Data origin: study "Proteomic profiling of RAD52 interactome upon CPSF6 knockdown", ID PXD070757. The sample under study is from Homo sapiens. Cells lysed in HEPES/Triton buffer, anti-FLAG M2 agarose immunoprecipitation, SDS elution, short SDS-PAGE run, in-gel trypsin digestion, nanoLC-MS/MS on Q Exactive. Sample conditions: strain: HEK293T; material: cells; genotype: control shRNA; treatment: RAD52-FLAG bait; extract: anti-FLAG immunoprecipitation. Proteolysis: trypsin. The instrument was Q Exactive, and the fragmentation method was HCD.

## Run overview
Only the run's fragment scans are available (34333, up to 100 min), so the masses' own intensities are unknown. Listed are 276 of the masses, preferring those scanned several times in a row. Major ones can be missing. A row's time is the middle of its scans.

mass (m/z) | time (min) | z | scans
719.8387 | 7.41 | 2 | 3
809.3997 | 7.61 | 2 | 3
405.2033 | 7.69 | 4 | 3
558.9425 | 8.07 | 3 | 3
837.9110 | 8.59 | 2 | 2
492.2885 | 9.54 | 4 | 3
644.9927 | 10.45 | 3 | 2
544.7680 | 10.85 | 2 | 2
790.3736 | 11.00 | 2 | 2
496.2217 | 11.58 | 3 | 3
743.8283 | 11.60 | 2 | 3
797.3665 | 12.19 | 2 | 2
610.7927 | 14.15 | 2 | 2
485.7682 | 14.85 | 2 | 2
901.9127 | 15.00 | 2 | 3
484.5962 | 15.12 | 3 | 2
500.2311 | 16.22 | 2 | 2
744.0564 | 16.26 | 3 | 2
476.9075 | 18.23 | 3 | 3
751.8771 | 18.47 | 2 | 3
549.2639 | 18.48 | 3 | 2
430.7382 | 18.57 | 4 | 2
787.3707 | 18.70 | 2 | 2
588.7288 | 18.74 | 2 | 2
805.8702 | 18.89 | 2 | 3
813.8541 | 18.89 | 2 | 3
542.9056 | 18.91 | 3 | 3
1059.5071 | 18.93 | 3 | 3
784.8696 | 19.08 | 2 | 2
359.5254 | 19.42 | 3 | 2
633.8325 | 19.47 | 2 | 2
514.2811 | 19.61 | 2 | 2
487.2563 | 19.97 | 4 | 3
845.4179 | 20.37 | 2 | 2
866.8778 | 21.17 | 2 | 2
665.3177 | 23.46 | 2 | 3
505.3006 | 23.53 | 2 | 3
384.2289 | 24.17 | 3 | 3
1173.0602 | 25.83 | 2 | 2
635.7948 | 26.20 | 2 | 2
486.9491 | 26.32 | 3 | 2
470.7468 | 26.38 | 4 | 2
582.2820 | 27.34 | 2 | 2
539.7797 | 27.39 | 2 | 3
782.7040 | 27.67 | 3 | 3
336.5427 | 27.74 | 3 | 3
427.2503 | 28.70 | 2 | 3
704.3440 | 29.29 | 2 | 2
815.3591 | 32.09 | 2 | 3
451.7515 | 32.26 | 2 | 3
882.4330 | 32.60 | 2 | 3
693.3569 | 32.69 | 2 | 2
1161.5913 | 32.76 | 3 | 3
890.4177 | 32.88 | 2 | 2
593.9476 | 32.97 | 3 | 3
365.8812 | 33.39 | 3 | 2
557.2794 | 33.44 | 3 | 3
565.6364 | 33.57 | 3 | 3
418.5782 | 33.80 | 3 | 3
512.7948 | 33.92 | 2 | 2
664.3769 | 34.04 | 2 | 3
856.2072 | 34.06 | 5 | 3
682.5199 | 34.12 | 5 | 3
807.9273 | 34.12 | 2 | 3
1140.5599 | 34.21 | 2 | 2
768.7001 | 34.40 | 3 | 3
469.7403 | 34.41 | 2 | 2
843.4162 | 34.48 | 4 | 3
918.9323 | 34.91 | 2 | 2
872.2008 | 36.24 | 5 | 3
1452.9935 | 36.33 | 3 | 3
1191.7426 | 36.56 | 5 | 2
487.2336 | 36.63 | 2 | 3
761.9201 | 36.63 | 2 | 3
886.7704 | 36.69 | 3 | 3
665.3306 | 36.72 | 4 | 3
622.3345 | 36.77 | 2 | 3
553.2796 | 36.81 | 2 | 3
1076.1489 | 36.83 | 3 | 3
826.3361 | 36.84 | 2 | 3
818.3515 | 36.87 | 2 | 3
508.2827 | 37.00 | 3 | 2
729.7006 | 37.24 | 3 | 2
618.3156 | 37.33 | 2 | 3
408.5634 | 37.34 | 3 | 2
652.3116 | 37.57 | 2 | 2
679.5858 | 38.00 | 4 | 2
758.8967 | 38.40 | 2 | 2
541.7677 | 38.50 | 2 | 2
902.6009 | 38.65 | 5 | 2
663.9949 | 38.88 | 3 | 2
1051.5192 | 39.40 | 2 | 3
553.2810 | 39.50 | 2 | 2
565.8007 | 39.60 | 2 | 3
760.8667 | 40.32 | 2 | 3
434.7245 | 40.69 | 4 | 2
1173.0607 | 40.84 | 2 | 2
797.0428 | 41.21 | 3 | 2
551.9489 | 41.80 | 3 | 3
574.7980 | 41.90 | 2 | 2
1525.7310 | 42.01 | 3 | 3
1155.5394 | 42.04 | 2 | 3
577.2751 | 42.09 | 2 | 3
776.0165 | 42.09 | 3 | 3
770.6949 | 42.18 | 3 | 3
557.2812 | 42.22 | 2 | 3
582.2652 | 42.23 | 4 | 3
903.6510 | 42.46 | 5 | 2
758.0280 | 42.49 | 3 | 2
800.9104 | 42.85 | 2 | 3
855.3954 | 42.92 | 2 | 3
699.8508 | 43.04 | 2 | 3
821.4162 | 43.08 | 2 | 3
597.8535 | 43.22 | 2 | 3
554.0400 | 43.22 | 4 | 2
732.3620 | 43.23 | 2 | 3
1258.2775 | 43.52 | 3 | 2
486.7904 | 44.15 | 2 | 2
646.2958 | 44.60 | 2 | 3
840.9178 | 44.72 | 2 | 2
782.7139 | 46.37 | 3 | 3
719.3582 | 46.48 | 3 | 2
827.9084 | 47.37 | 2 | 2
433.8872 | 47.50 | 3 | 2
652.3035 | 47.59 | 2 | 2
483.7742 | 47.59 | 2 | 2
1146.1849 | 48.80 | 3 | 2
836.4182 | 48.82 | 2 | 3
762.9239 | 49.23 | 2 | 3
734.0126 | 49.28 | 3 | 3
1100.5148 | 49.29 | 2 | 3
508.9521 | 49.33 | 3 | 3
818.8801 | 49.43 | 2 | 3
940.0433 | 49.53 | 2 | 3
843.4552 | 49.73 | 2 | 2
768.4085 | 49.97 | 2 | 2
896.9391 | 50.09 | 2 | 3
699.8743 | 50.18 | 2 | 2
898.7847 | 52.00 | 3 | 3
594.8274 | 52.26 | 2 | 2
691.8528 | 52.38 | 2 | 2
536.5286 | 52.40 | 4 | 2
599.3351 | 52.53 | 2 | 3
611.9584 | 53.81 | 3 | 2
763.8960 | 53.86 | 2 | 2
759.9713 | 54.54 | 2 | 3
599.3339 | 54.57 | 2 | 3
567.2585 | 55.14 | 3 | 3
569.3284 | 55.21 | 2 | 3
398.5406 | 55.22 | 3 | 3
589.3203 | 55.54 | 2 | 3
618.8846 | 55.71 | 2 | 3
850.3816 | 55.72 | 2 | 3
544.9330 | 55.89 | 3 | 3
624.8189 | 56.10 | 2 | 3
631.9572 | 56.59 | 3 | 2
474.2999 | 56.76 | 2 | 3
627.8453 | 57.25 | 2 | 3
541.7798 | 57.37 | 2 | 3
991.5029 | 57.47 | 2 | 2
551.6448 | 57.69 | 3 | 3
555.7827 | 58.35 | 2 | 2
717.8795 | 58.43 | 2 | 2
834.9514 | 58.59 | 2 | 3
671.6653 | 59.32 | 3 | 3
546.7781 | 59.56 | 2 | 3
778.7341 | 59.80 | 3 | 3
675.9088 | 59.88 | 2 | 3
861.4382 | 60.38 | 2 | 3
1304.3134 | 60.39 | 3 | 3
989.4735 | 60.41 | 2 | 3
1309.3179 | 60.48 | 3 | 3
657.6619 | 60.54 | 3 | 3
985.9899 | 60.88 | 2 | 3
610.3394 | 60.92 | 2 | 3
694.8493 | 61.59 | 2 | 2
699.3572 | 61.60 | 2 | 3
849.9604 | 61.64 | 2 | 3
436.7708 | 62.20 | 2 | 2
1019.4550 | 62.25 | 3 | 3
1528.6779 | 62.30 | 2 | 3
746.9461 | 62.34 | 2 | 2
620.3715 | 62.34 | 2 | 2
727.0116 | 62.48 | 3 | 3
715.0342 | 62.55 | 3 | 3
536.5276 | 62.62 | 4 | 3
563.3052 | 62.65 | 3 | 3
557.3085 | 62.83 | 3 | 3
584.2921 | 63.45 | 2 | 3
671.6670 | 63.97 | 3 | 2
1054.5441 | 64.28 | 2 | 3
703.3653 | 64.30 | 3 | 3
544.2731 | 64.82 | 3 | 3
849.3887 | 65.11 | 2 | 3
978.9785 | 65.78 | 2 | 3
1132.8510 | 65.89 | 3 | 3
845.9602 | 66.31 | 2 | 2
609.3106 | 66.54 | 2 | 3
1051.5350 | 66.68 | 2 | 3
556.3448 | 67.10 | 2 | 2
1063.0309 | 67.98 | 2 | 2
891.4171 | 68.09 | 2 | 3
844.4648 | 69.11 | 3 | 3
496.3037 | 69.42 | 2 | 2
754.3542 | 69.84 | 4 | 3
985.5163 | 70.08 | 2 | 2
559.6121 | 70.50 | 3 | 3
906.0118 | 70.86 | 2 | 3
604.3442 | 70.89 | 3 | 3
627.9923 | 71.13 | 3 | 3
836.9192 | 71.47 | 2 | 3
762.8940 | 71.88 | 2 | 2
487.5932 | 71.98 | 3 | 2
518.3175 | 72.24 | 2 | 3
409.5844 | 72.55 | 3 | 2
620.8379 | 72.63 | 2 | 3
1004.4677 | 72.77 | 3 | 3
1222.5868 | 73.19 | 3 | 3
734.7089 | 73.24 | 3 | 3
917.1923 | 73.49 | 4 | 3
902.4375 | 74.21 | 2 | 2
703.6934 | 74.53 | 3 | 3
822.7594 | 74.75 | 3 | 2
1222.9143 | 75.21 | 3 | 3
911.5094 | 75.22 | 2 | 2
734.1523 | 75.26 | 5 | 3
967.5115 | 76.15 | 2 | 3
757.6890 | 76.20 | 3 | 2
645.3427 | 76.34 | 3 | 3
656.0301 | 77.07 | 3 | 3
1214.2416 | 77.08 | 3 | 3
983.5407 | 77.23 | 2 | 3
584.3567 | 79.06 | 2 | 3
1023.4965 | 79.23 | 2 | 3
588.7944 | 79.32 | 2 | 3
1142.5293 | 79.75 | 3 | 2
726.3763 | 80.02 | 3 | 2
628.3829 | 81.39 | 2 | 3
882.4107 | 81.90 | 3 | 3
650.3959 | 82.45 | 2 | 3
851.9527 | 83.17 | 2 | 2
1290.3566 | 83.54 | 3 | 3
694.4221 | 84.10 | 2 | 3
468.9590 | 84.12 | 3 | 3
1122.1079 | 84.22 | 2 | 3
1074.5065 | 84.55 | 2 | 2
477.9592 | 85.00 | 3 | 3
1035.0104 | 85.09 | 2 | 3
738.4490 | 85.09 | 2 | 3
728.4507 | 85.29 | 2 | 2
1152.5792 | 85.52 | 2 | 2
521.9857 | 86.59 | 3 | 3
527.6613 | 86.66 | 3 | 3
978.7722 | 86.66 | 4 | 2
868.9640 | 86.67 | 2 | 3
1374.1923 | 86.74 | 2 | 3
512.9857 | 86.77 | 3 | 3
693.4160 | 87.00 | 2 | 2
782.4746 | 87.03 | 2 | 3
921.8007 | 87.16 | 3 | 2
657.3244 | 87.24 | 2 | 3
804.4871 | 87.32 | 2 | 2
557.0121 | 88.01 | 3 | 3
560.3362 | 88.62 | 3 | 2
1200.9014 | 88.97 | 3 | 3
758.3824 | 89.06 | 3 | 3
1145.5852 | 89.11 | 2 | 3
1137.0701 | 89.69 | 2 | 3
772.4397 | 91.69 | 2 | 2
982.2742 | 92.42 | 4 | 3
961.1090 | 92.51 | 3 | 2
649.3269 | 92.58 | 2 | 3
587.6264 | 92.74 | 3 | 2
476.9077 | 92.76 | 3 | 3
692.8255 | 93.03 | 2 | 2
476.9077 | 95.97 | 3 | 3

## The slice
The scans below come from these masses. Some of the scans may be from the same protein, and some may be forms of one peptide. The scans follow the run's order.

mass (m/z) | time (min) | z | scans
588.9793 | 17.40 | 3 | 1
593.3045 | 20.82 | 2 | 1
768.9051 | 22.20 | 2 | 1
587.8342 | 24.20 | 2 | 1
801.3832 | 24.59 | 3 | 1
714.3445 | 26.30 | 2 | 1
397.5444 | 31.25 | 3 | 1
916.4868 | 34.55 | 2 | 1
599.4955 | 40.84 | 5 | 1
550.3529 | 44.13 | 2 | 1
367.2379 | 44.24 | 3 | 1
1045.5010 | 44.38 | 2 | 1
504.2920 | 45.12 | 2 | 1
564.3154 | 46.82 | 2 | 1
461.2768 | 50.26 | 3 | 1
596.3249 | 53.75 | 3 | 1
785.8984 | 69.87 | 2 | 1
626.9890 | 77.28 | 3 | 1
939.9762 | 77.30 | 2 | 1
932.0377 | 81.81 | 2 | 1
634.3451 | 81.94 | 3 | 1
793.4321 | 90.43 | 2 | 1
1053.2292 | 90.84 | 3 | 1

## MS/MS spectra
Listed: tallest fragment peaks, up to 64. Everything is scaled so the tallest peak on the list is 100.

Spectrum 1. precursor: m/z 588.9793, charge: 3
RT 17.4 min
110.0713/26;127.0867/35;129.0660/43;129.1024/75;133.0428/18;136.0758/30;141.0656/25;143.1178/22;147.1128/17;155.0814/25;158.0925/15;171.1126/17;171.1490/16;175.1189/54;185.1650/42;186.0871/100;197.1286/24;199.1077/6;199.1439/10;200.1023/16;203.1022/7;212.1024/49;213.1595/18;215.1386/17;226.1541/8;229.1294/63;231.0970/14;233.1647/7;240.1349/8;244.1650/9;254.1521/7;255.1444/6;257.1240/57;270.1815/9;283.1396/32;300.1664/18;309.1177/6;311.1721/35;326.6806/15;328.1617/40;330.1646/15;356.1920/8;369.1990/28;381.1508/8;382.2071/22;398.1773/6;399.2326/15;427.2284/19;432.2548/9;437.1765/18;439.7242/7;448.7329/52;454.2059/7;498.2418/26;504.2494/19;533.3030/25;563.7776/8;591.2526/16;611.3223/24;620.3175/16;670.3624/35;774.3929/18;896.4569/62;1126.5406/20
Hits:
- AGGAAVVITEPEHTKER (99%)
Source protein: Protein RCC2 (RCC2, Q9P258)
Assigned peaks:
mz,ion
175.1189,y1
432.2548,y3
533.3030,y4
670.3624,y5
896.4569,y7
448.7329,y7^2
1126.5406,y9
563.7776,y9^2
620.3175,y10^2
129.0660,b2
186.0871,b3
257.1240,b4
328.1617,b5
427.2284,b6
326.6806,y5-H2O^2
439.7242,y7-H2O^2
504.2494,y8-H2O^2
158.0925,a3
229.1294,a4
300.1664,a5
399.2326,a6
143.1178,internal AV-CO
171.1126,internal AV
171.1490,internal VV-CO
185.1650,internal VI-CO
197.1286,internal IT-H2O
199.1439,internal VV
200.1023,internal GAA
203.1022,internal TE-CO
213.1595,internal VI
215.1386,internal IT
231.0970,internal TE
270.1815,internal AVV
110.0713,immonium H

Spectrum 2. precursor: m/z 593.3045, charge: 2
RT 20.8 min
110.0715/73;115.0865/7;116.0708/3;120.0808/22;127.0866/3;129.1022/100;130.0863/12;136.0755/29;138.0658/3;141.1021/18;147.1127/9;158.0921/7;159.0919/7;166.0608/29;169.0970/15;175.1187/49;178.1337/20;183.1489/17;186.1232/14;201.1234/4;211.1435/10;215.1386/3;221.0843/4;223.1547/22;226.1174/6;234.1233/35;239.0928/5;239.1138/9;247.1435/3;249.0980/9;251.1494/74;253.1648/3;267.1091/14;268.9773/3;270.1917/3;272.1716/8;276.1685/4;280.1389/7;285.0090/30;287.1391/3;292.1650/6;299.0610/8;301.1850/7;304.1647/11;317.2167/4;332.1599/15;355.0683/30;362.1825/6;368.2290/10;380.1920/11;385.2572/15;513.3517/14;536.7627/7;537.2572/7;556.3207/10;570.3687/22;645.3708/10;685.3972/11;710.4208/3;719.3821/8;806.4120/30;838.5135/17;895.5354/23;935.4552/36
Hits:
- LHESYGNPLR (99%)
Source protein: YEATS domain-containing protein 4 (YEATS4, O95619)
Assigned peaks:
mz,ion
175.1187,y1
385.2572,y3
556.3207,y5
719.3821,y6
806.4120,y7
935.4552,y8
536.7627,y9^2
251.1494,b2
380.1920,b3
158.0921,y1-NH3
270.1917,y2-H2O
368.2290,y3-NH3
362.1825,b3-H2O
223.1547,a2
110.0715,immonium H
136.0755,immonium Y

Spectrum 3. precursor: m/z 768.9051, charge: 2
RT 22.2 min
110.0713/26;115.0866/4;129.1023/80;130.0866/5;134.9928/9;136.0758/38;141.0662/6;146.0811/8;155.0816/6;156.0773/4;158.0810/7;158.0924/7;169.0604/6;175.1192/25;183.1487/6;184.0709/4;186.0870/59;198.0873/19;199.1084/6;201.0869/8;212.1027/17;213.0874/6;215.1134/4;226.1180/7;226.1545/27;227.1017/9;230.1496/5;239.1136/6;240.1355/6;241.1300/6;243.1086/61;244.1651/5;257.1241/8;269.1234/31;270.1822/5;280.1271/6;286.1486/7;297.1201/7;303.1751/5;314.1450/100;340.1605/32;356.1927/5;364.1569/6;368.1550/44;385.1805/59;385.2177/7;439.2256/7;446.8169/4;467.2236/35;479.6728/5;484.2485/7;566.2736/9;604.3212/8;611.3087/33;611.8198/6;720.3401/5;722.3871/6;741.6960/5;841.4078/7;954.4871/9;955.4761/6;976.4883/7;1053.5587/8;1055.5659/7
Hits:
- (+57.02)-AGGAAVVITEPEHTK (70%)
Source protein: Protein RCC2 (RCC2, Q9P258), if the peptide is right
Assigned peaks:
mz,ion
385.2177,y3
611.3087,y5
841.4078,y7
954.4871,y8
1053.5587,y9
186.0870,b2
243.1086,b3
314.1450,b4
385.1805,b5
484.2485,b6
129.1023,y1-H2O
130.0866,y1-NH3
230.1496,y2-H2O
158.0924,a2
215.1134,a3
286.1486,a4
199.1084,internal EP-CO
227.1017,internal EP
239.1136,internal HT
257.1241,internal GGAA
270.1822,internal AVV
368.1550,internal EHT
110.0713,immonium H

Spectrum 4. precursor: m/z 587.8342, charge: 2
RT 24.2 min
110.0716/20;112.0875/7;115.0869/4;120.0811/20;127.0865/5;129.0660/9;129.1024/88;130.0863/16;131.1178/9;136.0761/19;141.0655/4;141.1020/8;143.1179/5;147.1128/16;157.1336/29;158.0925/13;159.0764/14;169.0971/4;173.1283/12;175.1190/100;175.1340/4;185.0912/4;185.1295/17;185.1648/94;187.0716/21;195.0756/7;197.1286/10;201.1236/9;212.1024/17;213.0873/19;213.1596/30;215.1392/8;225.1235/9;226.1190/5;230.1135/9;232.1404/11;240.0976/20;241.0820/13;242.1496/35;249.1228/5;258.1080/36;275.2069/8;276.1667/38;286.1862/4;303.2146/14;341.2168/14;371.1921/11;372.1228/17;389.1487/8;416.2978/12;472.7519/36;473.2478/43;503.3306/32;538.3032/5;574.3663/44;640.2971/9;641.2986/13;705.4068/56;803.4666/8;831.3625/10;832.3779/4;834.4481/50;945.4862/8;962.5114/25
Hits:
- VLQEMASLKR (99%)
Source protein: Putative ATP-dependent RNA helicase DHX57 (DHX57, Q6P158)
Assigned peaks:
mz,ion
175.1190,y1
303.2146,y2
416.2978,y3
503.3306,y4
574.3663,y5
705.4068,y6
834.4481,y7
962.5114,y8
538.3032,y9^2
213.1596,b2
341.2168,b3
158.0925,y1-NH3
286.1862,y2-NH3
945.4862,y8-NH3
472.7519,y8-H2O^2
473.2478,y8-NH3^2
185.1648,a2
141.0655,internal AS-H2O
159.0764,internal AS
173.1283,internal SL-CO
201.1236,internal SL
230.1135,internal QE-CO
240.0976,internal QE-H2O
242.1496,internal LQ
258.1080,internal QE
371.1921,internal LQE
389.1487,internal QEM
112.0875,immonium R-NH3

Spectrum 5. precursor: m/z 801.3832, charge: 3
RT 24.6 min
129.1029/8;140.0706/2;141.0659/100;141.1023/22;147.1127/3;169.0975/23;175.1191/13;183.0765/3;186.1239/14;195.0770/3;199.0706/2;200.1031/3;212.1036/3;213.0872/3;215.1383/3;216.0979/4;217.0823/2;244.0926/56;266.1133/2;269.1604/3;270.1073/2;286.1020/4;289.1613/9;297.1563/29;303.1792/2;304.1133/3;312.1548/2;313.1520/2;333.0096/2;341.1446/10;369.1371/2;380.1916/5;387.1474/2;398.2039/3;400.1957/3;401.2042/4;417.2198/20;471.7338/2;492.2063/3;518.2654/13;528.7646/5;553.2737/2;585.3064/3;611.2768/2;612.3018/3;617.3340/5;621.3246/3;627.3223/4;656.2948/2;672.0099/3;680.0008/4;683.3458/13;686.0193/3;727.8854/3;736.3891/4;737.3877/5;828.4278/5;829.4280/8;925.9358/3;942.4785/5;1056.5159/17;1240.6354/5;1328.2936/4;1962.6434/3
Hits: no confident match

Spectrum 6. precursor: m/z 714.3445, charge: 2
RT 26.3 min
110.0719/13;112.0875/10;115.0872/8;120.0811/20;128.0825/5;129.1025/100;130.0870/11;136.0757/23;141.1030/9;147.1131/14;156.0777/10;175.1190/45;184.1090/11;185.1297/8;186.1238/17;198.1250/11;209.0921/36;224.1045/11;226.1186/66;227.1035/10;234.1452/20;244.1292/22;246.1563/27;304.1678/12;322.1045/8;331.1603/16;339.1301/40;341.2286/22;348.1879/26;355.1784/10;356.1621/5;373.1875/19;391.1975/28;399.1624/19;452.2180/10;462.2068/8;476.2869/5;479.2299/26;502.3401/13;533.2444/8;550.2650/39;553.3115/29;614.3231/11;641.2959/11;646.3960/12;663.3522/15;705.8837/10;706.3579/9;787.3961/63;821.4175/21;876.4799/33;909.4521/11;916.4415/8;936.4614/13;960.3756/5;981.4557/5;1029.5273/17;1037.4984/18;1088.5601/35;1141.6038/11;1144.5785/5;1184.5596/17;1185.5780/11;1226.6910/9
Hits:
- DKFTDSAIAMNSK (99%)
Source protein: Ataxin-2-like protein (ATXN2L, Q8WWM7)
Assigned peaks:
mz,ion
147.1131,y1
234.1452,y2
348.1879,y3
479.2299,y4
550.2650,y5
663.3522,y6
821.4175,y8
936.4614,y9
1037.4984,y10
1184.5596,y11
244.1292,b2
391.1975,b3
641.2959,b12^2
129.1025,y1-H2O
130.0870,y1-NH3
331.1603,y3-NH3
462.2068,y4-NH3
533.2444,y5-NH3
226.1186,b2-H2O
227.1035,b2-NH3
373.1875,b3-H2O
120.0811,immonium F

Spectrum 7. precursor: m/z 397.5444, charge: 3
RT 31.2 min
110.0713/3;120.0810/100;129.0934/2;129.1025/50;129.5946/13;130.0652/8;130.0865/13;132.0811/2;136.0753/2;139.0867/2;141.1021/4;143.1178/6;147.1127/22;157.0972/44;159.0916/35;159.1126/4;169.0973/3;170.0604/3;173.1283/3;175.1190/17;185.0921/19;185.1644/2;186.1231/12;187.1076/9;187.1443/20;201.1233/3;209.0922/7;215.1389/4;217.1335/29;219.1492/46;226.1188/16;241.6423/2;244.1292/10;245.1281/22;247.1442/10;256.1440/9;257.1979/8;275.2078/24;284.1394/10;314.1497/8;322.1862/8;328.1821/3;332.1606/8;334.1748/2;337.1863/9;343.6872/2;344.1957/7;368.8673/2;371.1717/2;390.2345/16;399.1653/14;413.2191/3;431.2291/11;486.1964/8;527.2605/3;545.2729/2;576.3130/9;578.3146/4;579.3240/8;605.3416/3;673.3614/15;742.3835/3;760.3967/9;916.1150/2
Hits:
- SPFVSPWDKK (99%)
Source protein: Putative ATP-dependent RNA helicase DHX57 (DHX57, Q6P158)
Assigned peaks:
mz,ion
147.1127,y1
275.2078,y2
390.2345,y3
576.3130,y4
673.3614,y5
337.1863,y5^2
760.3967,y6
185.0921,b2
332.1606,b3
431.2291,b4
129.1025,y1-H2O
130.0865,y1-NH3
257.1979,y2-H2O
129.5946,y2-NH3^2
187.1076,y3-NH3^2
328.1821,y5-H2O^2
742.3835,y6-H2O
314.1497,b3-H2O
413.2191,b4-H2O
157.0972,a2
217.1335,internal PF-CO
219.1492,internal FV-CO
244.1292,internal DK
245.1281,internal PF
247.1442,internal FV
256.1440,internal PW-CO
284.1394,internal PW
334.1748,internal FVS
344.1957,internal PFV
371.1717,internal SPW
399.1653,internal PWD
486.1964,internal SPWD
527.2605,internal PWDK
120.0810,immonium F
159.0916,immonium W

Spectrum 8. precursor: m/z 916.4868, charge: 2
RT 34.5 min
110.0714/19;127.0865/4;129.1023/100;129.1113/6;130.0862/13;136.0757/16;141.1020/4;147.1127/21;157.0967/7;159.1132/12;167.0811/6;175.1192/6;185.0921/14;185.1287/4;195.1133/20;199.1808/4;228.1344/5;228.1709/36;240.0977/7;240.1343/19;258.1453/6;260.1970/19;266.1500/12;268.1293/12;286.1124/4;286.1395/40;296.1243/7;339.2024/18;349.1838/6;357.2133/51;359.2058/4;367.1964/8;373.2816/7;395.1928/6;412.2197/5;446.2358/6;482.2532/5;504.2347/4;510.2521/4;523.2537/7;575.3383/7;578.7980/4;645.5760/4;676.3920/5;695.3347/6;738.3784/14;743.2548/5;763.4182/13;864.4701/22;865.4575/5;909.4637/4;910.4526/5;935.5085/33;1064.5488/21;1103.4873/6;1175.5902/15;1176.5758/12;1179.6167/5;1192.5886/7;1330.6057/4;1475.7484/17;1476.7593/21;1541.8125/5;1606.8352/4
Hits:
- VKEPSVQEATSTSDILK (99%)
Source protein: Serine/arginine repetitive matrix protein 1 (SRRM1, Q8IYB3)
Assigned peaks:
mz,ion
147.1127,y1
260.1970,y2
373.2816,y3
575.3383,y5
676.3920,y6
763.4182,y7
864.4701,y8
935.5085,y9
1064.5488,y10
1192.5886,y11
1475.7484,y14
738.3784,y14^2
228.1709,b2
357.2133,b3
578.7980,b11^2
129.1023,y1-H2O
130.0862,y1-NH3
1175.5902,y11-NH3
339.2024,b3-H2O
157.0967,internal PS-CO
167.0811,internal PS-H2O
185.0921,internal PS
228.1344,internal VQ
240.1343,internal KE-H2O
258.1453,internal KE
412.2197,internal PSVQ
1476.7593,y14 isotope

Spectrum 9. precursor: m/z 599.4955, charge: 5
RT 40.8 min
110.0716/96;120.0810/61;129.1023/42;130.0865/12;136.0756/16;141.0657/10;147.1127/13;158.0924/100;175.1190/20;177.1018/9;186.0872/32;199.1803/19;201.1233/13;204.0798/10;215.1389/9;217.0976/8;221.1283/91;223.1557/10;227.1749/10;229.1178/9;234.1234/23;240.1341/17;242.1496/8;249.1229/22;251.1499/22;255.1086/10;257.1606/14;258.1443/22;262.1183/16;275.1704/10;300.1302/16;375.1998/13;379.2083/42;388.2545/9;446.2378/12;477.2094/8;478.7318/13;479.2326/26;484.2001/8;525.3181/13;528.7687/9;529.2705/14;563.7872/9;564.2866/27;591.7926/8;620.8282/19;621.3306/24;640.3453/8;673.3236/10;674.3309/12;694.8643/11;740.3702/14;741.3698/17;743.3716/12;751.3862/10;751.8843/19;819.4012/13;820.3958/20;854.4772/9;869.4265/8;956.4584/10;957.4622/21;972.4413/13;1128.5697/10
Hits:
- TFEEKDIELHLESSSHQETLDHIQK (90%)
Source protein: DBIRD complex subunit ZNF326 (ZNF326, Q5BKZ1)
Assigned peaks:
mz,ion
147.1127,y1
275.1704,y2
388.2545,y3
525.3181,y4
640.3453,y5
854.4772,y7
249.1229,b2
129.1023,y1-H2O
130.0865,y1-NH3
257.1606,y2-H2O
258.1443,y2-NH3
221.1283,a2
379.2083,internal HIQ
110.0716,immonium H
120.0810,immonium F

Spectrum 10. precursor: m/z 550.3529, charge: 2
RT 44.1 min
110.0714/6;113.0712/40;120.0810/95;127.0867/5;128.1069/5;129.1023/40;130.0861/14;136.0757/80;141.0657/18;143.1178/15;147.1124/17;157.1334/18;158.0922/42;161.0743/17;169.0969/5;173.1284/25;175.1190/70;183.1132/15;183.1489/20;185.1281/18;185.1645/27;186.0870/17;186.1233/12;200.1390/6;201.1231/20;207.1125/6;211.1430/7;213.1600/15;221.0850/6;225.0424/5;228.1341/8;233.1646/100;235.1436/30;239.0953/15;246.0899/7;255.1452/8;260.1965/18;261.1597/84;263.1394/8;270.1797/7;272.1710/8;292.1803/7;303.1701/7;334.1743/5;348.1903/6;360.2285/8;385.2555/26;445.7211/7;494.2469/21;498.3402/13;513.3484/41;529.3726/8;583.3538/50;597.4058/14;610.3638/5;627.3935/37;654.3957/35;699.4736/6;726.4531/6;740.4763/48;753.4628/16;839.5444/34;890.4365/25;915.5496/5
Hits:
- FLVLNPIKR (99%)
Source protein: MAP/microtubule affinity-regulating kinase 3 (MARK3, P27448)
Assigned peaks:
mz,ion
175.1190,y1
513.3484,y4
627.3935,y5
740.4763,y6
839.5444,y7
261.1597,b2
360.2285,b3
158.0922,y1-NH3
610.3638,y5-NH3
233.1646,a2
183.1489,internal PI-CO
185.1645,internal LV-CO
200.1390,internal LN-CO
211.1430,internal PI
213.1600,internal LV
228.1341,internal LN
120.0810,immonium F
Another precursor seems to contribute: LAYVAPTIPR/2 at m/z 550.83, with b2 185.1281, y2 272.1710, b3 348.1903, y3 385.2555, y5 583.3538, y6 654.3957, y7 753.4628

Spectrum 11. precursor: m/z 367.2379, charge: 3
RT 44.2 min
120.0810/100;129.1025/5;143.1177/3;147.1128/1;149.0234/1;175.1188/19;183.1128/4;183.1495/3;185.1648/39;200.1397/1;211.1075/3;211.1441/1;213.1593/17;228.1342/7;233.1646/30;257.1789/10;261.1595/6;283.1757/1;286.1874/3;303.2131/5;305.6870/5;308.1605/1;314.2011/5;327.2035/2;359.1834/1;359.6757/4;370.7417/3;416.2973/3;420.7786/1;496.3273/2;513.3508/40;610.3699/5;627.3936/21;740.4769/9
Same neutral mass as scan 10, at another charge and at about the same time. The peaks in common include scan 10's b2, y1, y4, y5 and y6.
Hits:
- FLVLNPIKR (99%)
Source protein: MAP/microtubule affinity-regulating kinase 3 (MARK3, P27448)
Assigned peaks:
mz,ion
175.1188,y1
303.2131,y2
416.2973,y3
513.3508,y4
257.1789,y4^2
627.3936,y5
314.2011,y5^2
740.4769,y6
370.7417,y6^2
261.1595,b2
286.1874,y2-NH3
200.1397,y3-NH3^2
496.3273,y4-NH3
610.3699,y5-NH3
305.6870,y5-NH3^2
233.1646,a2
183.1495,internal PI-CO
185.1648,internal LV-CO
211.1441,internal PI
213.1593,internal LV
228.1342,internal LN
327.2035,internal VLN
120.0810,immonium F

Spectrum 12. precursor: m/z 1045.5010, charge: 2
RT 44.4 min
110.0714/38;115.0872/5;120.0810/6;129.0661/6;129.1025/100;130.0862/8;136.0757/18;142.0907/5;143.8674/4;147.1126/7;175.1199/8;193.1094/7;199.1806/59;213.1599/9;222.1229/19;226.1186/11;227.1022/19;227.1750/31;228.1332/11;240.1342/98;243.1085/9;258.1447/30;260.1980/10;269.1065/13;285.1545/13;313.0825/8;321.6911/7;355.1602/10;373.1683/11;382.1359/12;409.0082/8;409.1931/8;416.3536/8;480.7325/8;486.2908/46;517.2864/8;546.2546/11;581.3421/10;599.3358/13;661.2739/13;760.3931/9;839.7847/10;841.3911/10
Hits:
- IIEKDVMEGVTVDDHMMK (90%)
Source protein: DBIRD complex subunit ZNF326 (ZNF326, Q5BKZ1)
Assigned peaks:
mz,ion
147.1126,y1
409.1931,y3
546.2546,y4
661.2739,y5
227.1750,b2
599.3358,b5
129.1025,y1-H2O
130.0862,y1-NH3
199.1806,a2
240.1342,internal GVT-H2O
258.1447,internal GVT
355.1602,internal EKD-H2O
373.1683,internal EKD
110.0714,immonium H

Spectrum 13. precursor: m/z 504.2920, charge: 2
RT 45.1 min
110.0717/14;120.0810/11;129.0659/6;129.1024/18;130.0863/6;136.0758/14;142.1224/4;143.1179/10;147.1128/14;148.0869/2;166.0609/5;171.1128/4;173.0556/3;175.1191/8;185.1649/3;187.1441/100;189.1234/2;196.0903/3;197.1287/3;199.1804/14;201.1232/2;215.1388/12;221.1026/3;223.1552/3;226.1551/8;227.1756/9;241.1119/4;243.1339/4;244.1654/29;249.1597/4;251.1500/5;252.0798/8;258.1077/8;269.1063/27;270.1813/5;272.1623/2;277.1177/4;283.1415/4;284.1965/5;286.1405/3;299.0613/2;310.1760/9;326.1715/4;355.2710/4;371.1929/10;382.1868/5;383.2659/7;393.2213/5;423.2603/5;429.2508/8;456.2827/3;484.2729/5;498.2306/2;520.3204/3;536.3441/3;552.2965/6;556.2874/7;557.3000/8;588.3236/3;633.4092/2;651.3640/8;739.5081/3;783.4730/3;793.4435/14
Hits:
- QIEITIYK (90%)
Source protein: Dystonin (DST, Q03001)
Assigned peaks:
mz,ion
147.1128,y1
310.1760,y2
423.2603,y3
371.1929,b3
484.2729,b4
129.1024,y1-H2O
130.0863,y1-NH3
456.2827,a4
136.0758,immonium Y

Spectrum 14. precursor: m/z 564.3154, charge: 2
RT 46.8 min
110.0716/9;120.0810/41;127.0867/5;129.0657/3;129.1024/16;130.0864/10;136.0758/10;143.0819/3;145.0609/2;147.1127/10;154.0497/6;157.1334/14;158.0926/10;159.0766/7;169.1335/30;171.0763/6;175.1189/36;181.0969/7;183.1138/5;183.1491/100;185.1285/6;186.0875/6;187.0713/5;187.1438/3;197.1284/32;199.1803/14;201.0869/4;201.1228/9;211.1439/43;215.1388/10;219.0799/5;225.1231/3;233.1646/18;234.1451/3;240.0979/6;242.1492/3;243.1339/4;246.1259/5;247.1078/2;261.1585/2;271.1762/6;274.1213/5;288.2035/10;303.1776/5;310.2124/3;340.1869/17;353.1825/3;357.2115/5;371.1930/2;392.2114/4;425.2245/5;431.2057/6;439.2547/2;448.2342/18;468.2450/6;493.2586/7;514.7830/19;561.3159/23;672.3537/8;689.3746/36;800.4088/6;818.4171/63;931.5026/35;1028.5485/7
Hits:
- VPLEQLC(+57.02)LR (99%)
Source protein: Putative ATP-dependent RNA helicase DHX57 (DHX57, Q6P158)
Assigned peaks:
mz,ion
175.1189,y1
288.2035,y2
448.2342,y3
561.3159,y4
689.3746,y5
818.4171,y6
931.5026,y7
1028.5485,y8
514.7830,y8^2
197.1284,b2
310.2124,b3
439.2547,b4
158.0926,y1-NH3
271.1762,y2-NH3
431.2057,y3-NH3
672.3537,y5-NH3
800.4088,y6-H2O
169.1335,a2
183.1491,internal PL-CO
211.1439,internal PL
215.1388,internal LE-CO
225.1231,internal LE-H2O
242.1492,internal QL
243.1339,internal LE
246.1259,internal LC(+57.02)-CO
274.1213,internal LC(+57.02)
340.1869,internal PLE
353.1825,internal LEQ-H2O
371.1930,internal LEQ
468.2450,internal PLEQ

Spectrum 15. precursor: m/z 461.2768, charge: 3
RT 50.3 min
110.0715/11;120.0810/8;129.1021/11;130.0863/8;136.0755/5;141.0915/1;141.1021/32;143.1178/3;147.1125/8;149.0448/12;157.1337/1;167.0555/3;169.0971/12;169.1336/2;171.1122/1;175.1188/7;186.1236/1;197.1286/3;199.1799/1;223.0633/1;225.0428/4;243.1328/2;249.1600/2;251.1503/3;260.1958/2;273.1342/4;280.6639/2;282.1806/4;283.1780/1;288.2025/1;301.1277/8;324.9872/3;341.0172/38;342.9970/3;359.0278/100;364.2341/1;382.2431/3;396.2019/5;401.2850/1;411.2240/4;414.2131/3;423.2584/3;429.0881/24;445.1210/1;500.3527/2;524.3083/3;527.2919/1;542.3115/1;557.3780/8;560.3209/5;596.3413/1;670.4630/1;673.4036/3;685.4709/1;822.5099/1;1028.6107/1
Hits:
- (+57.02)-KPALELLHYLK (70%)
- K(+57.02)PALELLHYLK (20%)
Positional isomers that this scan does not fully resolve.
Source protein: Small ribosomal subunit protein mS29 (DAP3, P51398)
Assigned peaks, assuming the first:
mz,ion
147.1125,y1
260.1958,y2
423.2584,y3
560.3209,y4
280.6639,y4^2
673.4036,y5
1028.6107,y8
186.1236,b1
283.1780,b2
596.3413,b5
822.5099,b7
129.1021,y1-H2O
130.0863,y1-NH3
542.3115,y4-H2O
169.0971,b3-NH3^2
110.0715,immonium H
136.0755,immonium Y

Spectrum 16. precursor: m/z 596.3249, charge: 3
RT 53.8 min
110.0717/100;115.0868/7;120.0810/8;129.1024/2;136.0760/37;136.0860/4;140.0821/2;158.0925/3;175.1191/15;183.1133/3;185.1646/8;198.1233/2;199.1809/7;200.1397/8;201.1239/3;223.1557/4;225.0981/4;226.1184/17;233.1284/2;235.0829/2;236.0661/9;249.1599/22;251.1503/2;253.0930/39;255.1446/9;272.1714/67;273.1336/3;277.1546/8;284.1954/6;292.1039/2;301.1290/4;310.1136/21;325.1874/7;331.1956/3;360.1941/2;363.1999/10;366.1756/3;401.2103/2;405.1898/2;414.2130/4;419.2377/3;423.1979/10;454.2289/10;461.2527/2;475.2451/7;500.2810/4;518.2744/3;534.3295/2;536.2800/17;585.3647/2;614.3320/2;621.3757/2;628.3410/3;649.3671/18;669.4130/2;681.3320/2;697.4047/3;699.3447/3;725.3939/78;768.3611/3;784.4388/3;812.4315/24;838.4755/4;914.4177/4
Hits:
- DHGLLIYHIPQVEPR (99%)
Source protein: Small ribosomal subunit protein mS40 (MRPS18B, Q9Y676)
Assigned peaks:
mz,ion
175.1191,y1
272.1714,y2
401.2103,y3
500.2810,y4
628.3410,y5
725.3939,y6
363.1999,y6^2
838.4755,y7
253.0930,b2
310.1136,b3
423.1979,b4
536.2800,b5
649.3671,b6
325.1874,b6^2
812.4315,b7
475.2451,b8^2
158.0925,y1-NH3
255.1446,y2-NH3
235.0829,b2-H2O
292.1039,b3-H2O
405.1898,b4-H2O
518.2744,b5-H2O
225.0981,a2
784.4388,a7
198.1233,internal PQ-CO
223.1557,internal HI-CO
226.1184,internal PQ
249.1599,internal IY-CO
251.1503,internal HI
273.1336,internal YH-CO
277.1546,internal IY
284.1954,internal GLL
301.1290,internal YH
414.2130,internal IYH
454.2289,internal PQVE
110.0717,immonium H
136.0760,immonium Y

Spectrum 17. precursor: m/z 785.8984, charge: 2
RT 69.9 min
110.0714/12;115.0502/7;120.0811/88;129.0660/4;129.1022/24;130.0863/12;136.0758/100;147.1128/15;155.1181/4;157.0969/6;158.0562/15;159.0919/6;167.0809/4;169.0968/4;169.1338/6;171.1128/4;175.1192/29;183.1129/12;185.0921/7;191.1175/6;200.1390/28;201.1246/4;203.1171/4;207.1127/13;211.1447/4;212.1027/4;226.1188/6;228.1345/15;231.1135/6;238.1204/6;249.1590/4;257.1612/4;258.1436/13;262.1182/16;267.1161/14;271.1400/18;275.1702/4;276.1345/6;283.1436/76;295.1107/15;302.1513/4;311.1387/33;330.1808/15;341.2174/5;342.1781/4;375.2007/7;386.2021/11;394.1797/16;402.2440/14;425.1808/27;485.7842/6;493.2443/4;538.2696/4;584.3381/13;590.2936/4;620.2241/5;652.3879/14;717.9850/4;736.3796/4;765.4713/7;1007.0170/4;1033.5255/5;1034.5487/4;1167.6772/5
Hits:
- YFNILTTQWEQK (99%)
Source protein: Tubulin monoglutamylase TTLL4 (TTLL4, Q14679)
Assigned peaks:
mz,ion
147.1128,y1
275.1702,y2
590.2936,y4
1033.5255,y8
311.1387,b2
425.1808,b3
538.2696,b4
129.1022,y1-H2O
130.0863,y1-NH3
257.1612,y2-H2O
258.1436,y2-NH3
386.2021,y3-H2O
283.1436,a2
200.1390,internal NI-CO
228.1345,internal NI
262.1182,internal FN
341.2174,internal NIL
375.2007,internal FNI
120.0811,immonium F
136.0758,immonium Y
159.0919,immonium W

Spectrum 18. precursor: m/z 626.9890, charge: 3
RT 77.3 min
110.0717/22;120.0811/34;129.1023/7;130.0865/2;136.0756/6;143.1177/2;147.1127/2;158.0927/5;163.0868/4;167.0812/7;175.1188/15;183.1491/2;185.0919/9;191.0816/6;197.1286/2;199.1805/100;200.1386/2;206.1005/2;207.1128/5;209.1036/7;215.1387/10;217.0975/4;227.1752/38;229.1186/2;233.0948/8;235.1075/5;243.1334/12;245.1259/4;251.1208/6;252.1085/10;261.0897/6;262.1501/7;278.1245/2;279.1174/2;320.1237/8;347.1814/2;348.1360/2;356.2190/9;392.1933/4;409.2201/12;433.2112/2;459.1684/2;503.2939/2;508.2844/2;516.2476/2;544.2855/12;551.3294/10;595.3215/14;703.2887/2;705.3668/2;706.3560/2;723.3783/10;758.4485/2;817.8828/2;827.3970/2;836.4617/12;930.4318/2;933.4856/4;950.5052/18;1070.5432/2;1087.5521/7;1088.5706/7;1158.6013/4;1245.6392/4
Hits:
- ILEMFSAHNLQSVFSR (99%)
Source protein: Putative ATP-dependent RNA helicase DHX57 (DHX57, Q6P158)
Assigned peaks:
mz,ion
175.1188,y1
262.1501,y2
409.2201,y3
508.2844,y4
595.3215,y5
723.3783,y6
836.4617,y7
950.5052,y8
544.2855,y9^2
1158.6013,y10
1245.6392,y11
227.1752,b2
356.2190,b3
158.0927,y1-NH3
245.1259,y2-NH3
392.1933,y3-NH3
705.3668,y6-H2O
706.3560,y6-NH3
933.4856,y8-NH3
1070.5432,y9-NH3
817.8828,y14-H2O^2
199.1805,a2
207.1128,internal FS-CO
209.1036,internal AH
215.1387,internal LE-CO
217.0975,internal FS-H2O
233.0948,internal EM-CO
235.1075,internal FS
243.1334,internal LE
251.1208,internal MF-CO
252.1085,internal HN
261.0897,internal EM
279.1174,internal MF
110.0717,immonium H
120.0811,immonium F

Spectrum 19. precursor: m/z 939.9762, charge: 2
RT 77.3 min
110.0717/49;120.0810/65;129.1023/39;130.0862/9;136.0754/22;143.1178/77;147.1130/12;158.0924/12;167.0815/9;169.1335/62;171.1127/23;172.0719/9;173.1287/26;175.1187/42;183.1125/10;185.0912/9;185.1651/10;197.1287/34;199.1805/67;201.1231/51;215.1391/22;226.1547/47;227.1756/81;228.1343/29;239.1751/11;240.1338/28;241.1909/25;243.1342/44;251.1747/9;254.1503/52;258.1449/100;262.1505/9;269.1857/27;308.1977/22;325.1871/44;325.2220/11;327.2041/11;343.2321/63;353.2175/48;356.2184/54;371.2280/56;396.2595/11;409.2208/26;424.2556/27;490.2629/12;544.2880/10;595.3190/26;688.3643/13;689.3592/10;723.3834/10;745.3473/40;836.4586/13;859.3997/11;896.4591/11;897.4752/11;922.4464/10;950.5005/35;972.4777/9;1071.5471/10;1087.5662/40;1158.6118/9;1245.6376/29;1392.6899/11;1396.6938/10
The same neutral mass as scan 18, at another charge and at about the same time. Shared peaks include that scan's y3, y5, y6, y7, y8, y9^2, y10 and y11.
Hits:
- ILEMFSAHNLQSVFSR (99%)
Source protein: Putative ATP-dependent RNA helicase DHX57 (DHX57, Q6P158)
Assigned peaks:
mz,ion
175.1187,y1
262.1505,y2
409.2208,y3
595.3190,y5
723.3834,y6
836.4586,y7
950.5005,y8
1087.5662,y9
544.2880,y9^2
1158.6118,y10
1245.6376,y11
1392.6899,y12
227.1756,b2
356.2184,b3
158.0924,y1-NH3
199.1805,a2
110.0717,immonium H
120.0810,immonium F

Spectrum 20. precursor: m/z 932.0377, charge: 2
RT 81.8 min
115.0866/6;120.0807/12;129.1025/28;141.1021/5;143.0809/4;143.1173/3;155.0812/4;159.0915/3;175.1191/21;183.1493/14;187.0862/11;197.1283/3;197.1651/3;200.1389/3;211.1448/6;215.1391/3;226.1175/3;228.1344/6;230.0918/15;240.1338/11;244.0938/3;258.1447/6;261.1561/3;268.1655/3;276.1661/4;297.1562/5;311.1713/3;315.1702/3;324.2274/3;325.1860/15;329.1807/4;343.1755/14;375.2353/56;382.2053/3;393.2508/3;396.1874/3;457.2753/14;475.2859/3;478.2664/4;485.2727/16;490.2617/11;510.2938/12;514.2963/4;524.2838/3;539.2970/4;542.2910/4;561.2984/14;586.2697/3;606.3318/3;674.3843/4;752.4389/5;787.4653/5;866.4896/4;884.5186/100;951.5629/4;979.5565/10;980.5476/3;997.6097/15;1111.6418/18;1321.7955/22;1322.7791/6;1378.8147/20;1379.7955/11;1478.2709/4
Hits:
- KEGGLGPLNIPLLADVTR (99%)
Source protein: Peroxiredoxin-2 (PRDX2, P32119)
Assigned peaks:
mz,ion
175.1191,y1
276.1661,y2
375.2353,y3
490.2617,y4
561.2984,y5
674.3843,y6
787.4653,y7
884.5186,y8
997.6097,y9
1111.6418,y10
1321.7955,y12
1378.8147,y13
258.1447,b2
315.1702,b3
485.2727,b5
542.2910,b6
752.4389,b8
979.5565,b10
240.1338,b2-H2O
297.1562,b3-H2O
524.2838,b6-H2O
457.2753,a5
514.2963,a6
951.5629,a10
155.0812,internal GP
183.1493,internal PL-CO
200.1389,internal LN-CO
211.1448,internal PL
228.1344,internal LN
244.0938,internal EGG
268.1655,internal LGP
324.2274,internal IPL
325.1860,internal PLN
510.2938,internal PLLAD

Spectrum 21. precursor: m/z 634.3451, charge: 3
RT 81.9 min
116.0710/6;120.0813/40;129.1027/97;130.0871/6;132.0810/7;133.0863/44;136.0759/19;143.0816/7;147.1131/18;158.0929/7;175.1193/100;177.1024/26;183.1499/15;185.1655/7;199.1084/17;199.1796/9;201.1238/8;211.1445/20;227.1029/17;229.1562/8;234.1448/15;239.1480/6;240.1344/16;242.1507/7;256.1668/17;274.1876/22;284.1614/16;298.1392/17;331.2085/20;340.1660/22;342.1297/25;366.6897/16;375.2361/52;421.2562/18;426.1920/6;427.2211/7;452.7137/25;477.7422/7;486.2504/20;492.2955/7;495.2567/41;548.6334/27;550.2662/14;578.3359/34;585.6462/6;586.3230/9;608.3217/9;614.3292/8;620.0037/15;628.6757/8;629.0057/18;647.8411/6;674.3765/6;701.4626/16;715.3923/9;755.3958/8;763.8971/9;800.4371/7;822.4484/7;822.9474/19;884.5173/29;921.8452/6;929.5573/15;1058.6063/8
Hits:
- KEGGLGPLNIPLLADVTR + a calcium ion in place of two protons (+37.947 Da) (site open) (30%)
Source protein: Peroxiredoxin-2 (PRDX2, P32119), if the peptide is right
Assigned peaks:
mz,ion
175.1193,y1
375.2361,y3
674.3765,y6
884.5173,y8
452.7137,b9^2
614.3292,b12^2
763.8971,b15^2
158.0929,y1-NH3
755.3958,b15-NH3^2
628.6757,precursor-NH3^3

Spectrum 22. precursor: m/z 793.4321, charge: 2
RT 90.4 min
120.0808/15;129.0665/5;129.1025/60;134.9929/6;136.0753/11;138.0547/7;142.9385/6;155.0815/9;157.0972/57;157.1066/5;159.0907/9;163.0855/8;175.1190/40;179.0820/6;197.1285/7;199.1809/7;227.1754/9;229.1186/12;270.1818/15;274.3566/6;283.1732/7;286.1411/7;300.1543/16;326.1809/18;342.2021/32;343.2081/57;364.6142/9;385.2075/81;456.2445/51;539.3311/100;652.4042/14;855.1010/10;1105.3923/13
Hits:
- (+43.01)-LLDAVDTYIPVPAR (90%)
Source protein: Elongation factor Tu, mitochondrial (TUFM, P49411)
Assigned peaks:
mz,ion
175.1190,y1
343.2081,y3
539.3311,y5
157.0972,b1
270.1818,b2
385.2075,b3
456.2445,b4
157.1066,y1-H2O
326.1809,y3-NH3
129.1025,a1
197.1285,internal PV
229.1186,internal LD
286.1411,internal DAV
300.1543,internal LDA
136.0753,immonium Y

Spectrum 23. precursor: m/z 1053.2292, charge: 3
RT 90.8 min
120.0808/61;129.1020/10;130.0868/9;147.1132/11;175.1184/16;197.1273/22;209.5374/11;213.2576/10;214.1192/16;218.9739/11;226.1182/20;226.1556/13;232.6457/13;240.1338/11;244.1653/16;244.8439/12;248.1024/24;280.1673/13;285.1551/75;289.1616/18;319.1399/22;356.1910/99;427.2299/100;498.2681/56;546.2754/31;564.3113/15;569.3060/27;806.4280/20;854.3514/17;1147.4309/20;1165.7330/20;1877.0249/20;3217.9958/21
Hits:
- (+43.01)-AVAAAAAAAVTPAAIAAATTTLAQEEPVAAPEPK (40%)
Source protein: Serine/arginine repetitive matrix protein 1 (SRRM1, Q8IYB3), if the peptide is right
Assigned peaks:
mz,ion
147.1132,y1
244.1653,y2
214.1192,b2
285.1551,b3
356.1910,b4
427.2299,b5
498.2681,b6
569.3060,b7
129.1020,y1-H2O
130.0868,y1-NH3
226.1556,y2-H2O
197.1273,internal PV
240.1338,internal PAA

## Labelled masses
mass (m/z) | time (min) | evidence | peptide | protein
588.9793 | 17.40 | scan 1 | AGGAAVVITEPEHTKER | RCC2
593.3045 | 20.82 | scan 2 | LHESYGNPLR | YEATS4
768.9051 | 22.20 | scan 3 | (+57.02)-AGGAAVVITEPEHTK (uncertain) | RCC2, if the peptide is right
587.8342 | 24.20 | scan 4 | VLQEMASLKR | DHX57
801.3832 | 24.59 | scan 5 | not assigned | -
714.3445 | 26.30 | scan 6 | DKFTDSAIAMNSK | ATXN2L
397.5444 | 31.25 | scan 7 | SPFVSPWDKK | DHX57
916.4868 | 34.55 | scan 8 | VKEPSVQEATSTSDILK | SRRM1
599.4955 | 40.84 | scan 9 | TFEEKDIELHLESSSHQETLDHIQK | ZNF326
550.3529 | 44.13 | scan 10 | FLVLNPIKR | MARK3
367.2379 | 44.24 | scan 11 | FLVLNPIKR | MARK3
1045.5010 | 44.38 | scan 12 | IIEKDVMEGVTVDDHMMK | ZNF326
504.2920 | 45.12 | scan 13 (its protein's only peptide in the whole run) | QIEITIYK | DST (rests on one peptide)
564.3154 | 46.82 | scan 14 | VPLEQLC(+57.02)LR | DHX57
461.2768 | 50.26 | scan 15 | (+57.02)-KPALELLHYLK (site uncertain) | DAP3
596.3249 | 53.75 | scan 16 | DHGLLIYHIPQVEPR | MRPS18B
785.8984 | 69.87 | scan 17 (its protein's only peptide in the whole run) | YFNILTTQWEQK | TTLL4 (rests on one peptide)
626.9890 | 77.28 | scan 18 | ILEMFSAHNLQSVFSR | DHX57
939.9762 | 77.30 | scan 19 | ILEMFSAHNLQSVFSR | DHX57
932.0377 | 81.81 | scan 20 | KEGGLGPLNIPLLADVTR | PRDX2
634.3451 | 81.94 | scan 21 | KEGGLGPLNIPLLADVTR, carrying a calcium ion in place of two protons (+37.947 Da) at an undetermined site (only a guess) | PRDX2, if the peptide is right
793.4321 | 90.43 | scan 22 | (+43.01)-LLDAVDTYIPVPAR | TUFM
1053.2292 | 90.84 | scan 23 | (+43.01)-AVAAAAAAAVTPAAIAAATTTLAQEEPVAAPEPK (only a guess) | SRRM1, if the peptide is right

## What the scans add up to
- Scans 4, 7, 14, 18 and 19: 4 peptides of Putative ATP-dependent RNA helicase DHX57 (DHX57, Q6P158). These scans cover residues 997-1005, 1008-1023, 1095-1104 and 1155-1164 of its 1386 residues.
- Scans 9 and 12: 2 peptides of DBIRD complex subunit ZNF326 (ZNF326, Q5BKZ1). These scans cover residues 321-345 and 384-401 of its 582 residues.